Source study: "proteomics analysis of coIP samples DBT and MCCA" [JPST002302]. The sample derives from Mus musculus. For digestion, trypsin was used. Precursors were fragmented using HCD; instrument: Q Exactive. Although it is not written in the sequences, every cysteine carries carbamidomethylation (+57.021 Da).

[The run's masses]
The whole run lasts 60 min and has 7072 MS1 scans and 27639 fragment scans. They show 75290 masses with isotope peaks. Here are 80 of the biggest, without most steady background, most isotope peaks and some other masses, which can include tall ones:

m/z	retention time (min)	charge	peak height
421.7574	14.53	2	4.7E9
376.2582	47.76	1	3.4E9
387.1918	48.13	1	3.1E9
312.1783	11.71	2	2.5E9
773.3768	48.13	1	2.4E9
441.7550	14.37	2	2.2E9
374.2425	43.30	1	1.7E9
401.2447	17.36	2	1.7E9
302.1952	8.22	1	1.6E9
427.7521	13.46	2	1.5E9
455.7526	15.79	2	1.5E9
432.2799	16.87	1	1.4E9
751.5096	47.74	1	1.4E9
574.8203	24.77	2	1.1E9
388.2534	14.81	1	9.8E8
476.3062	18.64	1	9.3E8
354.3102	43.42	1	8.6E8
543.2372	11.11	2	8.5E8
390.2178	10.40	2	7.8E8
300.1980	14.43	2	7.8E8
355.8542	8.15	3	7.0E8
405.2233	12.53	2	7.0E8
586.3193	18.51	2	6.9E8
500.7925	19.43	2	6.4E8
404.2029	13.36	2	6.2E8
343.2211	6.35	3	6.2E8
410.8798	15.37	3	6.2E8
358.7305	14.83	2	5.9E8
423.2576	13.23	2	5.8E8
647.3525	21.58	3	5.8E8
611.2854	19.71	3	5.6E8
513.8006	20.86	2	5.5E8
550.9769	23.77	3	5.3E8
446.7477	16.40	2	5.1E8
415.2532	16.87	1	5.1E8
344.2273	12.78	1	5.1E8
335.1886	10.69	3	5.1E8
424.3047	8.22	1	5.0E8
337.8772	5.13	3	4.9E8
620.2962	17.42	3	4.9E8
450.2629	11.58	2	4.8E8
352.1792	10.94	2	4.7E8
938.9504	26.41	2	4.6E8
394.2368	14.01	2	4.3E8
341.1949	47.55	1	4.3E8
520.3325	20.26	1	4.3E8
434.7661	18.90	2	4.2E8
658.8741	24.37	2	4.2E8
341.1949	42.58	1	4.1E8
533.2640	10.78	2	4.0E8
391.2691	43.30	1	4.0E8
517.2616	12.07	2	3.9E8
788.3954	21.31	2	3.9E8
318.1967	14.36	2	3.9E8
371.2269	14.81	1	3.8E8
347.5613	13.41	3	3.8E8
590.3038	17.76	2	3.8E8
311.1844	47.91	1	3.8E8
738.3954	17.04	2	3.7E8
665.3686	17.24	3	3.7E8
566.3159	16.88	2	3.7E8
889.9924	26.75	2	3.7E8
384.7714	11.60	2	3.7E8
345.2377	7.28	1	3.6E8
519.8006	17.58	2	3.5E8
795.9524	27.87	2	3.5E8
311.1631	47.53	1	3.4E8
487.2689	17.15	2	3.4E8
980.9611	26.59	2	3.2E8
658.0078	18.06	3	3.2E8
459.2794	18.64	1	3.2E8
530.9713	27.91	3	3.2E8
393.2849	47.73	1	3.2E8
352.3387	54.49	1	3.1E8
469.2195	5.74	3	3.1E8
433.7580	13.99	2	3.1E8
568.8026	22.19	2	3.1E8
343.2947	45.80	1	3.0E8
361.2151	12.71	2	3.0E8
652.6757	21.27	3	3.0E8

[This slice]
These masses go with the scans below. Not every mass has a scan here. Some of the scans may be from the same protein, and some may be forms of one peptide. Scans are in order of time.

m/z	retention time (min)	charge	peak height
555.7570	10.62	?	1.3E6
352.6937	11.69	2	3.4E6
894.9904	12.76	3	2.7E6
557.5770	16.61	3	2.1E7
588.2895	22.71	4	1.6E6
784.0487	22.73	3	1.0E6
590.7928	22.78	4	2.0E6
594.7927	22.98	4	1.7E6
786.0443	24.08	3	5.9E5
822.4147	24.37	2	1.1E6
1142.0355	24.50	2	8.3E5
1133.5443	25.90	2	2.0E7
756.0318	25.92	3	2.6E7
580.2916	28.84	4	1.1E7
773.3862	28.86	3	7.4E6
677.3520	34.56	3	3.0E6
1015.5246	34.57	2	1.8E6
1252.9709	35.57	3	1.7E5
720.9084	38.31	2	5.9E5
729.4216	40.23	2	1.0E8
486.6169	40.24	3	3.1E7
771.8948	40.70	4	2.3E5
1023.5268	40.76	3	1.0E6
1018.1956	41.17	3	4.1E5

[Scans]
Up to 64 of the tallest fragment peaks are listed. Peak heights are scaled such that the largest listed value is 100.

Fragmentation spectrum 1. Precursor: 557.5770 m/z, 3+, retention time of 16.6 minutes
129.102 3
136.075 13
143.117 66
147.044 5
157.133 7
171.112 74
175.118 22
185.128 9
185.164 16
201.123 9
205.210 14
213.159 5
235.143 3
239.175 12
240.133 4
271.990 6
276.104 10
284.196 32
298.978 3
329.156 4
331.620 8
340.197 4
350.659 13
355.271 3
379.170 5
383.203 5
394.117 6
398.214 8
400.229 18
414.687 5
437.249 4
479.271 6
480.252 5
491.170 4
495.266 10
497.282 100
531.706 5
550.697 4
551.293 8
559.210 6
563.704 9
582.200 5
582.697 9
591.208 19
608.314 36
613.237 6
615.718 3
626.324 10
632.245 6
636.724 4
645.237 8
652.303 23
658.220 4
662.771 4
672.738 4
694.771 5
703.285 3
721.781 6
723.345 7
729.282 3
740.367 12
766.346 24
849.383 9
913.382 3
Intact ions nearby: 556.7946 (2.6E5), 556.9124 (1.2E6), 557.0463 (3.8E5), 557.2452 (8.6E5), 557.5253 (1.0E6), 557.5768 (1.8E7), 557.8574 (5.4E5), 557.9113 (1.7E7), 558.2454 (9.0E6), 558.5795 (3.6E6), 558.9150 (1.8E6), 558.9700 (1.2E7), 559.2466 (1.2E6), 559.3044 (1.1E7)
Assignments: none
Possible sequences: unassigned

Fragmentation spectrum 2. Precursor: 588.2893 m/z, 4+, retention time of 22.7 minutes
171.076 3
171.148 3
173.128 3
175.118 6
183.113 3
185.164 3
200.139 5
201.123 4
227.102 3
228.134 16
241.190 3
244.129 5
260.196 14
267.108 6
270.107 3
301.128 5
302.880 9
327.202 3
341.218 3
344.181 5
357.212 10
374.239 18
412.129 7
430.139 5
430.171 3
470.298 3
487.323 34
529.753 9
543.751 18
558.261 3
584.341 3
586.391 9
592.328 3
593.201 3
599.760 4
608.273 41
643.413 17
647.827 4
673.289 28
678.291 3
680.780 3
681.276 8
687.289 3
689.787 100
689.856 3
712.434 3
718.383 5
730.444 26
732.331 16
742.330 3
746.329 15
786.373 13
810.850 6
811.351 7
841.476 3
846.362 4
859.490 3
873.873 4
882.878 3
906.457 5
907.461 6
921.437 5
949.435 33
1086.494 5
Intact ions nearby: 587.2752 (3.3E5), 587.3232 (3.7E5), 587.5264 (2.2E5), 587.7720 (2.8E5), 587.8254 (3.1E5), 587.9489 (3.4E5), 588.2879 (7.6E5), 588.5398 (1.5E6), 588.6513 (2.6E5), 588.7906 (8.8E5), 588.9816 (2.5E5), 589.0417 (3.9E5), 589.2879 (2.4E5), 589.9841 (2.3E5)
Assignments: 689.787 (b11 2+) | 608.273 (b10 2+) | 487.323 (y4) | 949.435 (b8) | 673.289 (b6) | 730.444 (y7) | 543.751 (b9 2+) | 374.239 (y3) | 643.413 (y6) | 228.134 (int(IN)) | 746.329 (b12 2+) | 260.196 (y2) | 786.373 (b7) | 357.212 (y3-NH3) | 586.391 (y5) | 681.276 (b11-NH3 2+) | 811.351 (b13 2+ 13C) | 412.129 (int(HEM(+31.99)-H2O)) | 267.108 (int(HE)) | 810.850 (b13 2+) | 1086.494 (b9) | 301.128 (int(YH)) | 921.437 (a8) | 430.139 (int(HEM(+31.99))) | 200.139 (int(IN-CO)) | 244.129 (int(SGV)) | 873.873 (b15-H2O 2+) | 599.760 (b10-NH3 2+) | 430.171 (int(YHE)) | 859.490 (y8) | 593.201 (int(YHEM(+31.99))) | 558.261 (b5) | 470.298 (y4-NH3) | 341.218 (int(INL)) | 680.780 (b11-H2O 2+) | 712.434 (y7-H2O) | 841.476 (y8-H2O) | 882.878 (b15 2+) | 327.202 (int(VIN))
Possible sequences:
1. TREGNDLYHEM(+31.99)IESGVINLK (90%)
Protein: ATP synthase F(1) complex catalytic subunit beta, mitochondrial (Atp5f1b, P56480)

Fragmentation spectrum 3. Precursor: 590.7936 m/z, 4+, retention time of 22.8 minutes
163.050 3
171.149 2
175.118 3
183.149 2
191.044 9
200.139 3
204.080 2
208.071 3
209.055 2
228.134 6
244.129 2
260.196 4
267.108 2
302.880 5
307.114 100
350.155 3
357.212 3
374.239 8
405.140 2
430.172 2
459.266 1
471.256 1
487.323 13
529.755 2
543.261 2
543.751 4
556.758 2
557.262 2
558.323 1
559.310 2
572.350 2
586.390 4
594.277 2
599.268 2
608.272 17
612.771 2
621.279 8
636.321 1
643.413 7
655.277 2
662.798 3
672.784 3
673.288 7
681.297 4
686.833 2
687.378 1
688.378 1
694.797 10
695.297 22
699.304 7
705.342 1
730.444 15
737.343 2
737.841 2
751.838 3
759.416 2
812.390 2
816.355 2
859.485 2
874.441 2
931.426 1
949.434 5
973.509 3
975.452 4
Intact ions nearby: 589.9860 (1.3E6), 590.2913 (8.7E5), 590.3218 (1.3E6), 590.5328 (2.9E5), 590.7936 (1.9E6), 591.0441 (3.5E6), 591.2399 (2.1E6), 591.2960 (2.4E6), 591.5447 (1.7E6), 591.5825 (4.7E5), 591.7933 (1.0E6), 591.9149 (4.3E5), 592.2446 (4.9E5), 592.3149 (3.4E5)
Compared with scan 2, the neutral mass is about 10.02 Da heavier. Shared peaks include that scan's y2, y3, y4, y5, y6, y7 and y8. Shifted by that mass, divided by the ion's charge: scan 2's b11 2+ to 694.797.
Assignments: 730.444 (y7) | 487.323 (y4) | 694.797 (b11 2+) | 621.279 (b10 2+) | 374.239 (y3) | 643.413 (y6) | 699.304 (b6) | 260.196 (y2) | 681.297 (b6-H2O) | 975.452 (b8) | 586.390 (y5) | 350.155 (b6 2+) | 357.212 (y3-NH3) | 557.262 (b9 2+ 13C) | 244.129 (int(SGV)) | 556.758 (b9 2+) | 859.485 (y8) | 430.172 (int(YHE)) | 612.771 (b10-NH3 2+) | 812.390 (b7)
Possible sequences:
1. (+26.02)-TREGNDLYHEM(+15.99)IESGVINLK (80%)
Protein: ATP synthase F(1) complex catalytic subunit beta, mitochondrial (Atp5f1b, P56480), if the peptide is right

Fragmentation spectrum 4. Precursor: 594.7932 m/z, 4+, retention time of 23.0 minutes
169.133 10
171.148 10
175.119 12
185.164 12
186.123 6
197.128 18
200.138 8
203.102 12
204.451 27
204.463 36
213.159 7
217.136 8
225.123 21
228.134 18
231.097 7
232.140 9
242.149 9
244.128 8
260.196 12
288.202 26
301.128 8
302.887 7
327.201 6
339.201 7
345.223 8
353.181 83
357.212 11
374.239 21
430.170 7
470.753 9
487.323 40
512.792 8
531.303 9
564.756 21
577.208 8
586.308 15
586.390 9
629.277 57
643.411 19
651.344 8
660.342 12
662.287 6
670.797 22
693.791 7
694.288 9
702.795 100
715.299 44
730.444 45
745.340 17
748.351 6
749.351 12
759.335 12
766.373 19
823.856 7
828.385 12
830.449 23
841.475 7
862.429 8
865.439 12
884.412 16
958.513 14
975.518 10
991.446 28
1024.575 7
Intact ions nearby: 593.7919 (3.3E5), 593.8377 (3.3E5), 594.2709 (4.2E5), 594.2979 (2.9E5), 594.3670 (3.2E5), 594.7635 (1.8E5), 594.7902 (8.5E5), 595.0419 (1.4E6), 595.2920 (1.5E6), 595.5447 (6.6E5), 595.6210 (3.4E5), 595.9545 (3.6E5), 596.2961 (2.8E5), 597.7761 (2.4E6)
Relative to scan 2, this peptide measures about 26.02 Da heavier. The peaks in common include that scan's y2, y3, y4, y5, y6 and y7. Shifted by that mass, divided by the ion's charge: that scan's b11 2+ to 702.795, b12 2+ to 759.335, b13 2+ to 823.856.
Assignments: 702.795 (b11 2+) | 629.277 (b10 2+) | 730.444 (y7) | 715.299 (b6) | 487.323 (y4) | 991.446 (b8) | 564.756 (b9 2+) | 374.239 (y3) | 643.411 (y6) | 766.373 (y13-NH3 2+) | 228.134 (int(IN)) | 759.335 (b12 2+) | 260.196 (y2) | 828.385 (b7) | 185.164 (int(VI-CO)) | 357.212 (y3-NH3) | 586.390 (y5) | 694.288 (b11-H2O 2+ 13C) | 577.208 (int(YHEM(+15.99))) | 244.128 (int(SGV)) | 200.138 (int(IN-CO)) | 301.128 (int(YH)) | 841.475 (y8-H2O) | 693.791 (b11-H2O 2+) | 430.170 (int(YHE)) | 823.856 (b13 2+) | 213.159 (int(VI)) | 327.201 (int(VIN))
Possible sequences:
1. (+42.01)-TREGNDLYHEM(+15.99)IESGVINLK (65%)
Protein: ATP synthase F(1) complex catalytic subunit beta, mitochondrial (Atp5f1b, P56480), if the peptide is right

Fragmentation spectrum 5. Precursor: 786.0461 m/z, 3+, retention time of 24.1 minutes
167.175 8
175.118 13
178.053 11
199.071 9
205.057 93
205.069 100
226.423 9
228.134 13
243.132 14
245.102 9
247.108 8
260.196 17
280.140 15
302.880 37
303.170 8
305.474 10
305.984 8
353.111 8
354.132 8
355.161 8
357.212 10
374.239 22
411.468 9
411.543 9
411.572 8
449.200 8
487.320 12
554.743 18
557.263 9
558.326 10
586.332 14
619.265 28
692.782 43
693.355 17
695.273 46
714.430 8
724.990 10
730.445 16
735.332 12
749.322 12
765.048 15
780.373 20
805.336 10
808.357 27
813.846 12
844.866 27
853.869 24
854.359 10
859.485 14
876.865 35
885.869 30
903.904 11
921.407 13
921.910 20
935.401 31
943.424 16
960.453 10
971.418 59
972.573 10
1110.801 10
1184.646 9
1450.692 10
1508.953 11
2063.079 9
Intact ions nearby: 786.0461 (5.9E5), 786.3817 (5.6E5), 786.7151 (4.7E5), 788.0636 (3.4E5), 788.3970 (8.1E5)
Relative to scan 2, the neutral mass is about 5.99 Da heavier. Recurring here: that scan's y2, y3, y4, y7 and y8. Moved by the same mass, divided by the ion's charge: that scan's b11 2+ to 692.782, b12 2+ to 749.322, b13 2+ to 813.846, b15 2+ to 885.869.
Assignments: 971.418 (b8) | 695.273 (b6) | 692.782 (b11 2+) | 876.865 (b15-H2O 2+) | 935.401 (b16 2+) | 885.869 (b15 2+) | 619.265 (b10 2+) | 808.357 (b7) | 374.239 (y3) | 780.373 (precursor-NH3 3+) | 554.743 (b9 2+) | 260.196 (y2) | 693.355 (y12 2+) | 943.424 (a8) | 730.445 (y7) | 243.132 (int(IE)) | 859.485 (y8) | 228.134 (int(IN)) | 487.320 (y4) | 813.846 (b13 2+) | 749.322 (b12 2+) | 357.212 (y3-NH3) | 805.336 (b13-NH3 2+) | 972.573 (y9) | 1184.646 (y11-CH4SO)
Possible sequences:
1. TREGNDLYHEM(+15.99)IESGVINLK with a sodium ion in place of a proton (+21.982 Da) (unlocalised) (90%)
Protein: ATP synthase F(1) complex catalytic subunit beta, mitochondrial (Atp5f1b, P56480)

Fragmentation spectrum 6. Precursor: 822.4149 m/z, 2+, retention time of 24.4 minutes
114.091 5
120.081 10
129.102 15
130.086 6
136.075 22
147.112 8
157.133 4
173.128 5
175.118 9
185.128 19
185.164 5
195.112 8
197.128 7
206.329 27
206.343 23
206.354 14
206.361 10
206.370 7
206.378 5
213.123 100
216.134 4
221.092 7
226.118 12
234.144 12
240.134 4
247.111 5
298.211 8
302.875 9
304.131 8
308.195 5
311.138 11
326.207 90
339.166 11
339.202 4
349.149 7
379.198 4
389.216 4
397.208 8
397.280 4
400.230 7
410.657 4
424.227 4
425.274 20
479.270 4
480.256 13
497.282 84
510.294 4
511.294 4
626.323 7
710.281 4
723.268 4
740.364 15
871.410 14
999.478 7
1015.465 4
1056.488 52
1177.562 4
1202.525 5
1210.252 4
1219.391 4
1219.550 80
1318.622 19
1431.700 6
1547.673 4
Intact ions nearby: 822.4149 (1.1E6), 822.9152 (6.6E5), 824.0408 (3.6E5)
Assignments: 213.123 (b2) | 326.207 (b3) | 497.282 (y5) | 1219.550 (y11) | 1056.488 (y10) | 136.075 (imm Y) | 425.274 (b4) | 1318.622 (y12) | 185.128 (a2) | 740.364 (y7) | 871.410 (y8) | 480.256 (y5-NH3) | 226.118 (int(PGA)) | 175.118 (y1) | 195.112 (b2-H2O) | 298.211 (a3) | 221.092 (int(YG)) | 400.230 (y4) | 626.323 (y6) | 349.149 (int(YGQ)) | 1431.700 (y13) | 114.091 (a1) | 308.195 (b3-H2O) | 1202.525 (y11-NH3) | 397.280 (a4)
Possible sequences:
1. (+42.01)-VALVYGQMNEPPGAR (85%)
Protein: ATP synthase F(1) complex catalytic subunit beta, mitochondrial (Atp5f1b, P56480)

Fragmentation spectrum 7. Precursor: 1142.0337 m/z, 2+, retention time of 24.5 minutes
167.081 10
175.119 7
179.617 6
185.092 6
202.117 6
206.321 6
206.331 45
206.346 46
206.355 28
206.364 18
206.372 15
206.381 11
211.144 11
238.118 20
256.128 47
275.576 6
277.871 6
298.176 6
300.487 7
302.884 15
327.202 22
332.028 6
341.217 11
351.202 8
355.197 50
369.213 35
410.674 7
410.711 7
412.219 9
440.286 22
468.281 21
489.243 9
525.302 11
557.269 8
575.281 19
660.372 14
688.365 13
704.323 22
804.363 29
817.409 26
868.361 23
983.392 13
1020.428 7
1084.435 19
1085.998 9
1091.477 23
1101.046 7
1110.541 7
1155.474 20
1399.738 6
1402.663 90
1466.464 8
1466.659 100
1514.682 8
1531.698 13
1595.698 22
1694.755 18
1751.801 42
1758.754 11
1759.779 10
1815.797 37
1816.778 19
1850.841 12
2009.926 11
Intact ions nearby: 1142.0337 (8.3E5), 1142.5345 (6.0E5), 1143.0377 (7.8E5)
Assignments: 1466.659 (y13) | 1402.663 (y13-CH4SO) | 355.197 (int(PSAV)) | 256.128 (int(PSA)) | 1815.797 (y16) | 369.213 (b4) | 804.363 (y7-CH4SO) | 817.409 (b8) | 868.361 (y7) | 1091.477 (y10-CH4SO) | 1595.698 (y14) | 440.286 (a5) | 468.281 (b5) | 238.118 (int(PSA-H2O)) | 1155.474 (y10) | 575.281 (int(PSAVGY)) | 1084.435 (y9) | 660.372 (a7) | 983.392 (y8) | 1531.698 (y14-CH4SO) | 688.365 (b7) | 341.217 (a4) | 211.144 (b2) | 525.302 (b6) | 1758.754 (y15) | 412.219 (int(PSAVG)) | 351.202 (b4-H2O) | 175.119 (y1) | 298.176 (b3)
Possible sequences:
1. IPSAVGYQ(+0.98)PTLATDMGTM(+15.99)QER (50%)
2. IPSAVGYQ(+0.98)PTLATDM(+15.99)GTMQER (50%)
Positional isomers that this scan does not fully resolve.
Protein: ATP synthase F(1) complex catalytic subunit beta, mitochondrial (Atp5f1b, P56480)

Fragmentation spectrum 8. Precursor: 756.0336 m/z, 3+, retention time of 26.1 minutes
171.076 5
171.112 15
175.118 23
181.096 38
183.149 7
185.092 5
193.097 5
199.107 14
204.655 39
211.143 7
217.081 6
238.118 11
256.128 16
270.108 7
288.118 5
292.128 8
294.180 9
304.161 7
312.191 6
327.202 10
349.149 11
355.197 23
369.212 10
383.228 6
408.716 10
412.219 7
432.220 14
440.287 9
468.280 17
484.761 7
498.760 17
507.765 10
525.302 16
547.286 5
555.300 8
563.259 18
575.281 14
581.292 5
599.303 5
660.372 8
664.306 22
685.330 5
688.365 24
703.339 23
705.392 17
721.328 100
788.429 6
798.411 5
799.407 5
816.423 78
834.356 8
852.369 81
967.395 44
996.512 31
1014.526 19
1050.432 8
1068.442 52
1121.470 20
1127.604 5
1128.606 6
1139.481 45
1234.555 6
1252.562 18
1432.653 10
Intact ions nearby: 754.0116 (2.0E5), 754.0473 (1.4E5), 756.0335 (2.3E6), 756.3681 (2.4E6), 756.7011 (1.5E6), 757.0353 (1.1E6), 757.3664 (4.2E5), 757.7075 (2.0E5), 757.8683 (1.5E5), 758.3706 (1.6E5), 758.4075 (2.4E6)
Assignments: 721.328 (y6) | 852.369 (y7) | 816.423 (b8) | 1068.442 (y9) | 1139.481 (y10) | 967.395 (y8) | 181.096 (int(PT-H2O)) | 996.512 (b10-H2O) | 688.365 (b7) | 175.118 (y1) | 355.197 (int(PSAV)) | 664.306 (y5) | 1121.470 (y10-H2O) | 1014.526 (b10) | 563.259 (y4) | 1252.562 (y11) | 468.280 (b5) | 525.302 (b6) | 256.128 (int(PSA)) | 171.112 (int(AV)) | 199.107 (int(PT)) | 432.220 (y3) | 575.281 (int(PSAVGY)) | 349.149 (int(GYQ)) | 238.118 (int(PSA-H2O)) | 1432.653 (y13-H2O) | 369.212 (b4) | 294.180 (int(PTL-H2O)) | 440.287 (a5) | 292.128 (int(YQ)) | 834.356 (y7-H2O) | 1050.432 (y9-H2O) | 660.372 (a7) | 412.219 (int(PSAVG)) | 270.108 (int(ATD-H2O)) | 304.161 (y2) | 183.149 (a2) | 211.143 (b2) | 217.081 (int(TD)) | 788.429 (a8) | 1234.555 (y11-H2O) | 1128.606 (b11 13C) | 312.191 (int(PTL)) | 383.228 (int(PTLA)) | 185.092 (int(PS)) | 798.411 (b8-H2O) | 288.118 (int(ATD)) | 599.303 (int(PTLATD)) | 1127.604 (b11)
Possible sequences:
1. IPSAVGYQPTLATDMGTMQER (98%)
Protein: ATP synthase F(1) complex catalytic subunit beta, mitochondrial (Atp5f1b, P56480)

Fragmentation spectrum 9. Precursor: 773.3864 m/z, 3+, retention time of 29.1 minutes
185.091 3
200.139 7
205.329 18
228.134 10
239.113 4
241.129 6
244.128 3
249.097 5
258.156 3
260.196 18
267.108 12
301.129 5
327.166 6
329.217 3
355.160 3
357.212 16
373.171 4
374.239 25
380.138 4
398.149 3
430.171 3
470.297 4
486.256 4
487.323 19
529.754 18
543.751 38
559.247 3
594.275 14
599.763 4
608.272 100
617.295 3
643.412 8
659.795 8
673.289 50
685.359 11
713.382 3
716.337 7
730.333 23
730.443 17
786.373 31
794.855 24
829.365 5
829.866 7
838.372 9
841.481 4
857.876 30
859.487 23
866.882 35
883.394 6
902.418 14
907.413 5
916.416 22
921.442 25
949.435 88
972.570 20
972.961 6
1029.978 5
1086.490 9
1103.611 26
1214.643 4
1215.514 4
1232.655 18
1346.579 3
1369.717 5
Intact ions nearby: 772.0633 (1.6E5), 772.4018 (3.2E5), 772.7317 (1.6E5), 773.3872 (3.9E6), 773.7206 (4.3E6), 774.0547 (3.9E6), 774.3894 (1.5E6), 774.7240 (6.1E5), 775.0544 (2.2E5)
Relative to scan 2, the neutral mass is about 31.99 Da lighter. Recurring here: that scan's b9 2+, b10 2+, y2, y3, y4, y6, y7 and y8. Moved by the same mass, divided by the ion's charge: scan 2's b12 2+ to 730.333, b13 2+ to 794.855, b15 2+ to 866.882.
Assignments: 608.272 (b10 2+) | 949.435 (b8) | 673.289 (b6) | 543.751 (b9 2+) | 866.882 (b15 2+) | 786.373 (b7) | 857.876 (b15-H2O 2+) | 1103.611 (y10) | 921.442 (a8) | 374.239 (y3) | 794.855 (b13 2+) | 730.333 (b12 2+) | 859.487 (y8) | 916.416 (b16 2+) | 972.570 (y9) | 487.323 (y4) | 1232.655 (y11) | 260.196 (y2) | 730.443 (y7) | 357.212 (y3-NH3) | 267.108 (int(HE)) | 685.359 (y12 2+) | 228.134 (int(IN)) | 1086.490 (b9) | 838.372 (b14 2+) | 643.412 (y6) | 829.866 (b14-H2O 2+ 13C) | 200.139 (int(IN-CO)) | 972.961 (b17 2+) | 241.129 (b2-NH3) | 301.129 (int(YH)) | 1369.717 (y12) | 1029.978 (b18 2+) | 249.097 (int(HE-H2O)) | 829.365 (b14-H2O 2+) | 907.413 (b16-H2O 2+) | 841.481 (y8-H2O) | 380.138 (int(HEM-H2O)) | 470.297 (y4-NH3) | 373.171 (int(ESGV)) | 599.763 (b10-NH3 2+) | 239.113 (int(HE-CO)) | 1214.643 (y11-H2O) | 430.171 (int(YHE)) | 244.128 (int(SGV)) | 258.156 (b2) | 1346.579 (b11) | 398.149 (int(HEM))
Possible sequences:
1. TREGNDLYHEMIESGVINLK (99%)
Protein: ATP synthase F(1) complex catalytic subunit beta, mitochondrial (Atp5f1b, P56480)

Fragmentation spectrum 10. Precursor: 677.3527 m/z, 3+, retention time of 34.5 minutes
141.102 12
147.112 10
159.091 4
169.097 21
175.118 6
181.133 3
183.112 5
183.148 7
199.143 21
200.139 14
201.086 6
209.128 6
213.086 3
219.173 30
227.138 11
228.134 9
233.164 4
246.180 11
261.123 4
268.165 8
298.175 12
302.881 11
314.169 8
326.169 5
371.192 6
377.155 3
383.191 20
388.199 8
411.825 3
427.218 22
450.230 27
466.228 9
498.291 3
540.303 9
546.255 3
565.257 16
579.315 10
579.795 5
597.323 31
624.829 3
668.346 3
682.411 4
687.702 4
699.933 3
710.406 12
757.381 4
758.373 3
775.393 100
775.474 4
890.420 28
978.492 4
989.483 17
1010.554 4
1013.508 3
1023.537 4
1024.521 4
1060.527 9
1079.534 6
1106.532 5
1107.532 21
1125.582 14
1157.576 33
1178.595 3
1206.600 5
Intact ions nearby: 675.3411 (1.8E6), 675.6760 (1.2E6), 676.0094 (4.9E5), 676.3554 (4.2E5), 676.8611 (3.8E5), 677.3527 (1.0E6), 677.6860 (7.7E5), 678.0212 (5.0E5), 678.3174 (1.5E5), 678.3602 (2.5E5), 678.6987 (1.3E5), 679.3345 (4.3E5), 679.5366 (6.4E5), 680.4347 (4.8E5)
Assignments: 775.393 (y7) | 1157.576 (y11) | 597.323 (b6) | 890.420 (y8) | 450.230 (y4) | 427.218 (b4) | 199.143 (a2) | 169.097 (int(PA)) | 383.191 (int(PAVD)) | 989.483 (y9) | 565.257 (y5) | 298.175 (b3) | 141.102 (int(PA-CO)) | 710.406 (b7) | 227.138 (b2) | 579.315 (b6-H2O) | 540.303 (b5) | 1060.527 (y10) | 268.165 (int(PAV)) | 388.199 (y7 2+) | 314.169 (int(IAE)) | 371.192 (int(AELG)) | 201.086 (int(AE)) | 175.118 (y1) | 209.128 (b2-H2O) | 326.169 (int(DPL)) | 757.381 (y7-H2O) | 261.123 (int(YP)) | 682.411 (a7) | 758.373 (y7-NH3) | 213.086 (int(DP))
Possible sequences:
1. (+42.01)-AIAELGIYPAVDPLDSTSR (90%)
Protein: ATP synthase F(1) complex catalytic subunit beta, mitochondrial (Atp5f1b, P56480)

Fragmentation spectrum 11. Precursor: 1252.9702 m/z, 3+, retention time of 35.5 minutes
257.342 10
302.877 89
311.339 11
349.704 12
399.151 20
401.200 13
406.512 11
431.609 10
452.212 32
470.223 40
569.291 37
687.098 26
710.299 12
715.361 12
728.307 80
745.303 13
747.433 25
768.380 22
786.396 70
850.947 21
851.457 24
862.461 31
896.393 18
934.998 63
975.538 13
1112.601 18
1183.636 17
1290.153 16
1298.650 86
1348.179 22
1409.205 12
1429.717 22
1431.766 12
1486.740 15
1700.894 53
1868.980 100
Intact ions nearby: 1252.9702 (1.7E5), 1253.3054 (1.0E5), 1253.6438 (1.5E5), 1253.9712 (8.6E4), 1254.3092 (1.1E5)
Assignments: 1868.980 (y18) | 1298.650 (y25 2+) | 786.396 (b8) | 934.998 (y18 2+) | 1700.894 (y16) | 470.223 (b5-H2O) | 569.291 (b6-H2O) | 862.461 (y8) | 747.433 (y7) | 1429.717 (y27 2+) | 1348.179 (y26 2+) | 768.380 (b8-H2O) | 850.947 (y16 2+) | 399.151 (int(PADD)) | 1112.601 (y10) | 1183.636 (y11) | 975.538 (y9) | 401.200 (b4) | 715.361 (b7) | 1431.766 (y13)
Possible sequences:
1. (+42.01)-GSITSVQAIYVPADDLTDPAPATTFAHLDATTVLSR (35%)
Protein: ATP synthase F(1) complex catalytic subunit beta, mitochondrial (Atp5f1b, P56480), if the peptide is right

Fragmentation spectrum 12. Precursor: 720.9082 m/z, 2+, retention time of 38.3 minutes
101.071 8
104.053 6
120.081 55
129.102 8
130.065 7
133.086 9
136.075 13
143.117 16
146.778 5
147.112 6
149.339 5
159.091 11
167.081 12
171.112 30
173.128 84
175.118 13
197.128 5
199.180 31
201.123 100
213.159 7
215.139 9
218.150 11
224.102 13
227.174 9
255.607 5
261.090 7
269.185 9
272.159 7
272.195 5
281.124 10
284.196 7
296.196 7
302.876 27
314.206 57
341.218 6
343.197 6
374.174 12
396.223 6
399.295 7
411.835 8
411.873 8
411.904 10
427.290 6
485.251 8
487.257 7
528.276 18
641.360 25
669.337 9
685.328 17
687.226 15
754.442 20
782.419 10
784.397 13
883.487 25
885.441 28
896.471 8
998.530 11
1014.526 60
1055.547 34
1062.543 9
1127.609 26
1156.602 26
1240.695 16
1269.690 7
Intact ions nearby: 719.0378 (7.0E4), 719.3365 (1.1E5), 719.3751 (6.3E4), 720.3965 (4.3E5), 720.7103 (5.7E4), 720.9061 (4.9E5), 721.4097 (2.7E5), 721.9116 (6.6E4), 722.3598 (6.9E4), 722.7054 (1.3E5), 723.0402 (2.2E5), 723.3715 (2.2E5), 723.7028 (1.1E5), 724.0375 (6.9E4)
Assignments: 201.123 (b2) | 173.128 (a2) | 1014.526 (y9) | 314.206 (b3) | 199.180 (int(LI-CO)) | 171.112 (int(VA)) | 1127.609 (y10) | 883.487 (y8) | 641.360 (y6) | 754.442 (y7) | 528.276 (y5) | 1240.695 (y11) | 143.117 (int(VA-CO)) | 374.174 (int(IME)) | 218.150 (y2) | 227.174 (int(LI)) | 129.102 (y1-H2O) | 296.196 (b3-H2O) | 261.090 (int(ME)) | 487.257 (int(LIME)) | 399.295 (a4) | 213.159 (int(VL)) | 396.223 (y4-H2O) | 427.290 (b4) | 341.218 (int(LIN)) | 104.053 (imm M) | 147.112 (y1)
Possible sequences:
1. TVLIMELINN(-17.03)VAK (45%)
2. TVLIMELIN(-17.03)NVAK (30%)
Positional isomers that this scan does not fully resolve.
Protein: ATP synthase F(1) complex catalytic subunit beta, mitochondrial (Atp5f1b, P56480), if the peptide is right

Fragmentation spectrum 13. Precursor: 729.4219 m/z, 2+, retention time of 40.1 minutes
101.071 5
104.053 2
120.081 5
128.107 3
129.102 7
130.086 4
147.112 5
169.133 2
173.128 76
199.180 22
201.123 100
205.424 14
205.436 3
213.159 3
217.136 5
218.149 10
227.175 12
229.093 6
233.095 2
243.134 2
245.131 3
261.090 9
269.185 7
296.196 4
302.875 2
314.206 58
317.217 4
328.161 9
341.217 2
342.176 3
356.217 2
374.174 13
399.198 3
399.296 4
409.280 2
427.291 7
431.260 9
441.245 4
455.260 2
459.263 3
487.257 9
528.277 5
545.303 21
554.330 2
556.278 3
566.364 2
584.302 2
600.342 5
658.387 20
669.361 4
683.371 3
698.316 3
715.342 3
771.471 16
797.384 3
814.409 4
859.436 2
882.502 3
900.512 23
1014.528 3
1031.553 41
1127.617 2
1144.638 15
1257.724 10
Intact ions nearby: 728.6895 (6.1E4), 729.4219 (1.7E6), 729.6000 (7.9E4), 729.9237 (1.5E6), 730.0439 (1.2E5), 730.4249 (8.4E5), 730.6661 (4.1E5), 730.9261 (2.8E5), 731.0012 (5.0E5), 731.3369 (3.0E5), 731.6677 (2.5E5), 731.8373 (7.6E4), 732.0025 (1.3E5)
Assignments: 201.123 (b2) | 173.128 (a2) | 314.206 (b3) | 1031.553 (y9) | 900.512 (y8) | 199.180 (int(LI-CO)) | 545.303 (y5) | 658.387 (y6) | 771.471 (y7) | 1144.638 (y10) | 374.174 (int(IME)) | 227.175 (int(LI)) | 1257.724 (y11) | 218.149 (y2) | 431.260 (y4) | 261.090 (int(ME)) | 487.257 (int(LIME)) | 328.161 (int(NNV)) | 427.291 (b4) | 129.102 (y1-H2O) | 229.093 (int(NN)) | 147.112 (y1) | 217.136 (int(IM-CO)) | 528.277 (y5-NH3) | 441.245 (int(INNV)) | 399.296 (a4) | 296.196 (b3-H2O) | 130.086 (y1-NH3) | 317.217 (y3) | 669.361 (b6-H2O) | 245.131 (int(IM)) | 1014.528 (y9-NH3) | 399.198 (int(NNVA)) | 882.502 (y8-H2O) | 213.159 (int(VL)) | 342.176 (int(INN)) | 341.217 (int(LIN)) | 356.217 (int(ELI)) | 409.280 (b4-H2O) | 233.095 (int(ME-CO)) | 455.260 (int(LINN)) | 1127.617 (y10-NH3) | 243.134 (int(EL)) | 104.053 (imm M)
Possible sequences:
1. TVLIMELINNVAK (99%)
Protein: ATP synthase F(1) complex catalytic subunit beta, mitochondrial (Atp5f1b, P56480)

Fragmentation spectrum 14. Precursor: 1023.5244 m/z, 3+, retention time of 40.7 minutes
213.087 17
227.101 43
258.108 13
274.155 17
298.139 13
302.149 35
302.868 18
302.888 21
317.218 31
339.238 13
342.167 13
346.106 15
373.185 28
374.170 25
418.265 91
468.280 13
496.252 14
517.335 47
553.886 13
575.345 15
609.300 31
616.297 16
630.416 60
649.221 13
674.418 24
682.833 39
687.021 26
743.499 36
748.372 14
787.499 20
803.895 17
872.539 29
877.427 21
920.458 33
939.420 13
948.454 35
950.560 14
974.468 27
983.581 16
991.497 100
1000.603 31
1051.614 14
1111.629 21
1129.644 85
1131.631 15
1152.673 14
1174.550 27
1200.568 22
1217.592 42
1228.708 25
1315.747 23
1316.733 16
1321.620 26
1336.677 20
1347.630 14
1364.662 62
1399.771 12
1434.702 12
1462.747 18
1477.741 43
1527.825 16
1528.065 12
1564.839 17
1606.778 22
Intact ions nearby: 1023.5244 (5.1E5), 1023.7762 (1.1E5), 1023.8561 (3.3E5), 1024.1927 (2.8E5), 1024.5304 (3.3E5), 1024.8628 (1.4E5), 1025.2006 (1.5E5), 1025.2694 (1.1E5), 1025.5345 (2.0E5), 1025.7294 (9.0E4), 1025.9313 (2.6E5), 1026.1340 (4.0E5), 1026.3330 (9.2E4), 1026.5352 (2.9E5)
Assignments: 991.497 (b9) | 418.265 (y4) | 1129.644 (y10) | 1364.662 (b12) | 630.416 (y6) | 517.335 (y5) | 227.101 (int(PE)) | 1477.741 (b13) | 1217.592 (b11) | 682.833 (b12 2+) | 743.499 (y7) | 302.149 (b2) | 920.458 (b8) | 609.300 (b11 2+) | 317.218 (y3) | 1000.603 (y9) | 872.539 (y8) | 373.185 (b3) | 974.468 (b9-NH3) | 1228.708 (y11) | 374.170 (int(PEF)) | 1315.747 (y12) | 1606.778 (b14) | 1200.568 (b11-NH3) | 1111.629 (y10-H2O) | 803.895 (b14 2+) | 274.155 (a2) | 1527.825 (y14-CH4SO) | 983.581 (y9-NH3) | 616.297 (int(PEFIE)) | 1347.630 (b12-NH3) | 496.252 (b9 2+) | 298.139 (int(EAP)) | 258.108 (int(EQ))
Possible sequences:
1. (+26.02)-QFAPIHAEAPEFIEM(+15.99)SVEQEILVTGIK (80%)
Protein: ATP synthase F(1) complex catalytic subunit beta, mitochondrial (Atp5f1b, P56480), if the peptide is right

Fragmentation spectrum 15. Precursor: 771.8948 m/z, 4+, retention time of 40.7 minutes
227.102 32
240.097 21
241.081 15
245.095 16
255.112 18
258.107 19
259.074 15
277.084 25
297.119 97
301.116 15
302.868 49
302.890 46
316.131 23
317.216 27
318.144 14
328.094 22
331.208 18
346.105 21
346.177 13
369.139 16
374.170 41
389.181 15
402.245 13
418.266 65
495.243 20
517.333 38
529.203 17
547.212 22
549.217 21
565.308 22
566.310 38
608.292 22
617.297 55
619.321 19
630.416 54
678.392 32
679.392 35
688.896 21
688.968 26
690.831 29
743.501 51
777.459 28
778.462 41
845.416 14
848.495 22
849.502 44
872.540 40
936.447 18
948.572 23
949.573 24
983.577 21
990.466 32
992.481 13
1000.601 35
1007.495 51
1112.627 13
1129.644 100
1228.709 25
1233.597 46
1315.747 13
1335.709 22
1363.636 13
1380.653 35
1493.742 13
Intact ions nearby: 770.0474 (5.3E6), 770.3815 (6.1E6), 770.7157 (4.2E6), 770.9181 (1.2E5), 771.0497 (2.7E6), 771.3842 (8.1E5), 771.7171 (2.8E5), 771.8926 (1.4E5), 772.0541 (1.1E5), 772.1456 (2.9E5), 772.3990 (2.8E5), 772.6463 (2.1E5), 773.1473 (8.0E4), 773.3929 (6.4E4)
Assignments: 1129.644 (y10) | 418.266 (y4) | 617.297 (b11 2+) | 630.416 (y6) | 1007.495 (b9) | 743.501 (y7) | 1233.597 (b11) | 374.170 (int(PEF)) | 872.540 (y8) | 517.333 (y5) | 1000.601 (y9) | 1380.653 (b12) | 227.102 (int(PE)) | 990.466 (b9-NH3) | 690.831 (b12 2+) | 317.216 (y3) | 277.084 (int(EM(+15.99))) | 1228.709 (y11) | 608.292 (b11-H2O 2+) | 240.097 (int(EQ-H2O)) | 983.577 (y9-NH3) | 495.243 (b9-H2O 2+) | 258.107 (int(EQ)) | 619.321 (int(PIHAEA)) | 936.447 (b8) | 301.116 (b2-NH3) | 259.074 (int(EM(+15.99)-H2O)) | 389.181 (b3) | 318.144 (b2) | 1315.747 (y12) | 1363.636 (b12-NH3) | 1493.742 (b13)
Possible sequences:
1. (+42.01)-QFAPIHAEAPEFIEM(+15.99)SVEQEILVTGIK (55%)
Protein: ATP synthase F(1) complex catalytic subunit beta, mitochondrial (Atp5f1b, P56480), if the peptide is right

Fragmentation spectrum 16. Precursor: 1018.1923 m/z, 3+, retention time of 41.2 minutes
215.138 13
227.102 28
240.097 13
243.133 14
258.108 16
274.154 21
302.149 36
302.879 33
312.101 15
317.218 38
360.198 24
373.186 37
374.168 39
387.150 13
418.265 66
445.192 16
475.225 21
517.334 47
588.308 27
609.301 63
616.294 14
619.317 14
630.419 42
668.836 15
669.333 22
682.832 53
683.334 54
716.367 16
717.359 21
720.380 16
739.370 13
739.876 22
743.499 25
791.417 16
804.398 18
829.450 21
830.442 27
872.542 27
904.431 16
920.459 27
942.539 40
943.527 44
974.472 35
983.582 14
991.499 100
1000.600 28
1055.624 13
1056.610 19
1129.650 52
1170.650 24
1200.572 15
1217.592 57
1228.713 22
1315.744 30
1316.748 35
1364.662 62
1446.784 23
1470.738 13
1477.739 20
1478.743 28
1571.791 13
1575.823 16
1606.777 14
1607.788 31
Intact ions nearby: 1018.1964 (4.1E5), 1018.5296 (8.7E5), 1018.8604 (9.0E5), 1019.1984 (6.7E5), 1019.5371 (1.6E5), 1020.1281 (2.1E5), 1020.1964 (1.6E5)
Assignments: 991.499 (b9) | 418.265 (y4) | 609.301 (b11 2+) | 1364.662 (b12) | 1217.592 (b11) | 683.334 (b12 2+ 13C) | 682.832 (b12 2+) | 1129.650 (y10) | 517.334 (y5) | 630.419 (y6) | 374.168 (int(PEF)) | 317.218 (y3) | 373.186 (b3) | 302.149 (b2) | 974.472 (b9-NH3) | 1316.748 (y12 13C) | 1315.744 (y12) | 1000.600 (y9) | 227.102 (int(PE)) | 1478.743 (b13 13C) | 920.459 (b8) | 872.542 (y8) | 743.499 (y7) | 1446.784 (y13) | 739.876 (b13 2+ 13C) | 1228.713 (y11) | 274.154 (a2) | 1477.739 (b13) | 258.108 (int(EQ)) | 1575.823 (y14) | 791.417 (b7) | 720.380 (b6) | 1200.572 (b11-NH3) | 243.133 (int(IE)) | 983.582 (y9-NH3) | 1606.777 (b14) | 616.294 (int(PEFIE)) | 619.317 (int(PIHAEA)) | 387.150 (int(EQE)) | 739.370 (b13 2+) | 240.097 (int(EQ-H2O)) | 215.138 (int(IE-CO))
Possible sequences:
1. (+26.02)-QFAPIHAEAPEFIEMSVEQEILVTGIK (90%)
Protein: ATP synthase F(1) complex catalytic subunit beta, mitochondrial (Atp5f1b, P56480)

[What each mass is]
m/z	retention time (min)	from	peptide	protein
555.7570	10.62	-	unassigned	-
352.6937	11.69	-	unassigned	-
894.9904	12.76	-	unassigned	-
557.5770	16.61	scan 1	unassigned	-
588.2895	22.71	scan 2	TREGNDLYHEM(+31.99)IESGVINLK	Atp5f1b
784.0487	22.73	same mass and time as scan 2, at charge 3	TREGNDLYHEM(+31.99)IESGVINLK	Atp5f1b
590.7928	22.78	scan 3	(+26.02)-TREGNDLYHEM(+15.99)IESGVINLK (uncertain)	Atp5f1b, if the peptide is right
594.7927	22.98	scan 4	(+42.01)-TREGNDLYHEM(+15.99)IESGVINLK (uncertain)	Atp5f1b, if the peptide is right
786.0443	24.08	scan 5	TREGNDLYHEM(+15.99)IESGVINLK, carrying a sodium ion in place of a proton (+21.982 Da) at an undetermined site	Atp5f1b
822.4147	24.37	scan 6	(+42.01)-VALVYGQMNEPPGAR	Atp5f1b
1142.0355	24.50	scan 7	IPSAVGYQ(+0.98)PTLATDMGTM(+15.99)QER (site uncertain)	Atp5f1b
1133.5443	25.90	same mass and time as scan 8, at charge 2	IPSAVGYQPTLATDMGTMQER	Atp5f1b
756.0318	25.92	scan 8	IPSAVGYQPTLATDMGTMQER	Atp5f1b
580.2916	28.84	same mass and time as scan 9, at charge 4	TREGNDLYHEMIESGVINLK	Atp5f1b
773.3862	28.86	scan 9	TREGNDLYHEMIESGVINLK	Atp5f1b
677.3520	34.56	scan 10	(+42.01)-AIAELGIYPAVDPLDSTSR	Atp5f1b
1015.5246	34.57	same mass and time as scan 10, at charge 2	(+42.01)-AIAELGIYPAVDPLDSTSR	Atp5f1b
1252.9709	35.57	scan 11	(+42.01)-GSITSVQAIYVPADDLTDPAPATTFAHLDATTVLSR (only a guess)	Atp5f1b, if the peptide is right
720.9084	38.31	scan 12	TVLIMELINN(-17.03)VAK (only a guess)	Atp5f1b, if the peptide is right
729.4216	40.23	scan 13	TVLIMELINNVAK	Atp5f1b
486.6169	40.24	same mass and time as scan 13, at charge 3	TVLIMELINNVAK	Atp5f1b
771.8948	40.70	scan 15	(+42.01)-QFAPIHAEAPEFIEM(+15.99)SVEQEILVTGIK (uncertain)	Atp5f1b, if the peptide is right
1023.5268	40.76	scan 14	(+26.02)-QFAPIHAEAPEFIEM(+15.99)SVEQEILVTGIK (uncertain)	Atp5f1b, if the peptide is right
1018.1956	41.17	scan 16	(+26.02)-QFAPIHAEAPEFIEMSVEQEILVTGIK	Atp5f1b

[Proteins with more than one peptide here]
- Scans 2, 5, 6, 7, 8, 9, 10, 13 and 16: 6 peptides of ATP synthase F(1) complex catalytic subunit beta, mitochondrial (Atp5f1b, P56480). These scans cover residues 162-188, 213-225, 240-259, 265-279, 325-345 and 388-406 of its 529 residues. Scans 3, 4, 11, 12, 14 and 15 may belong here too.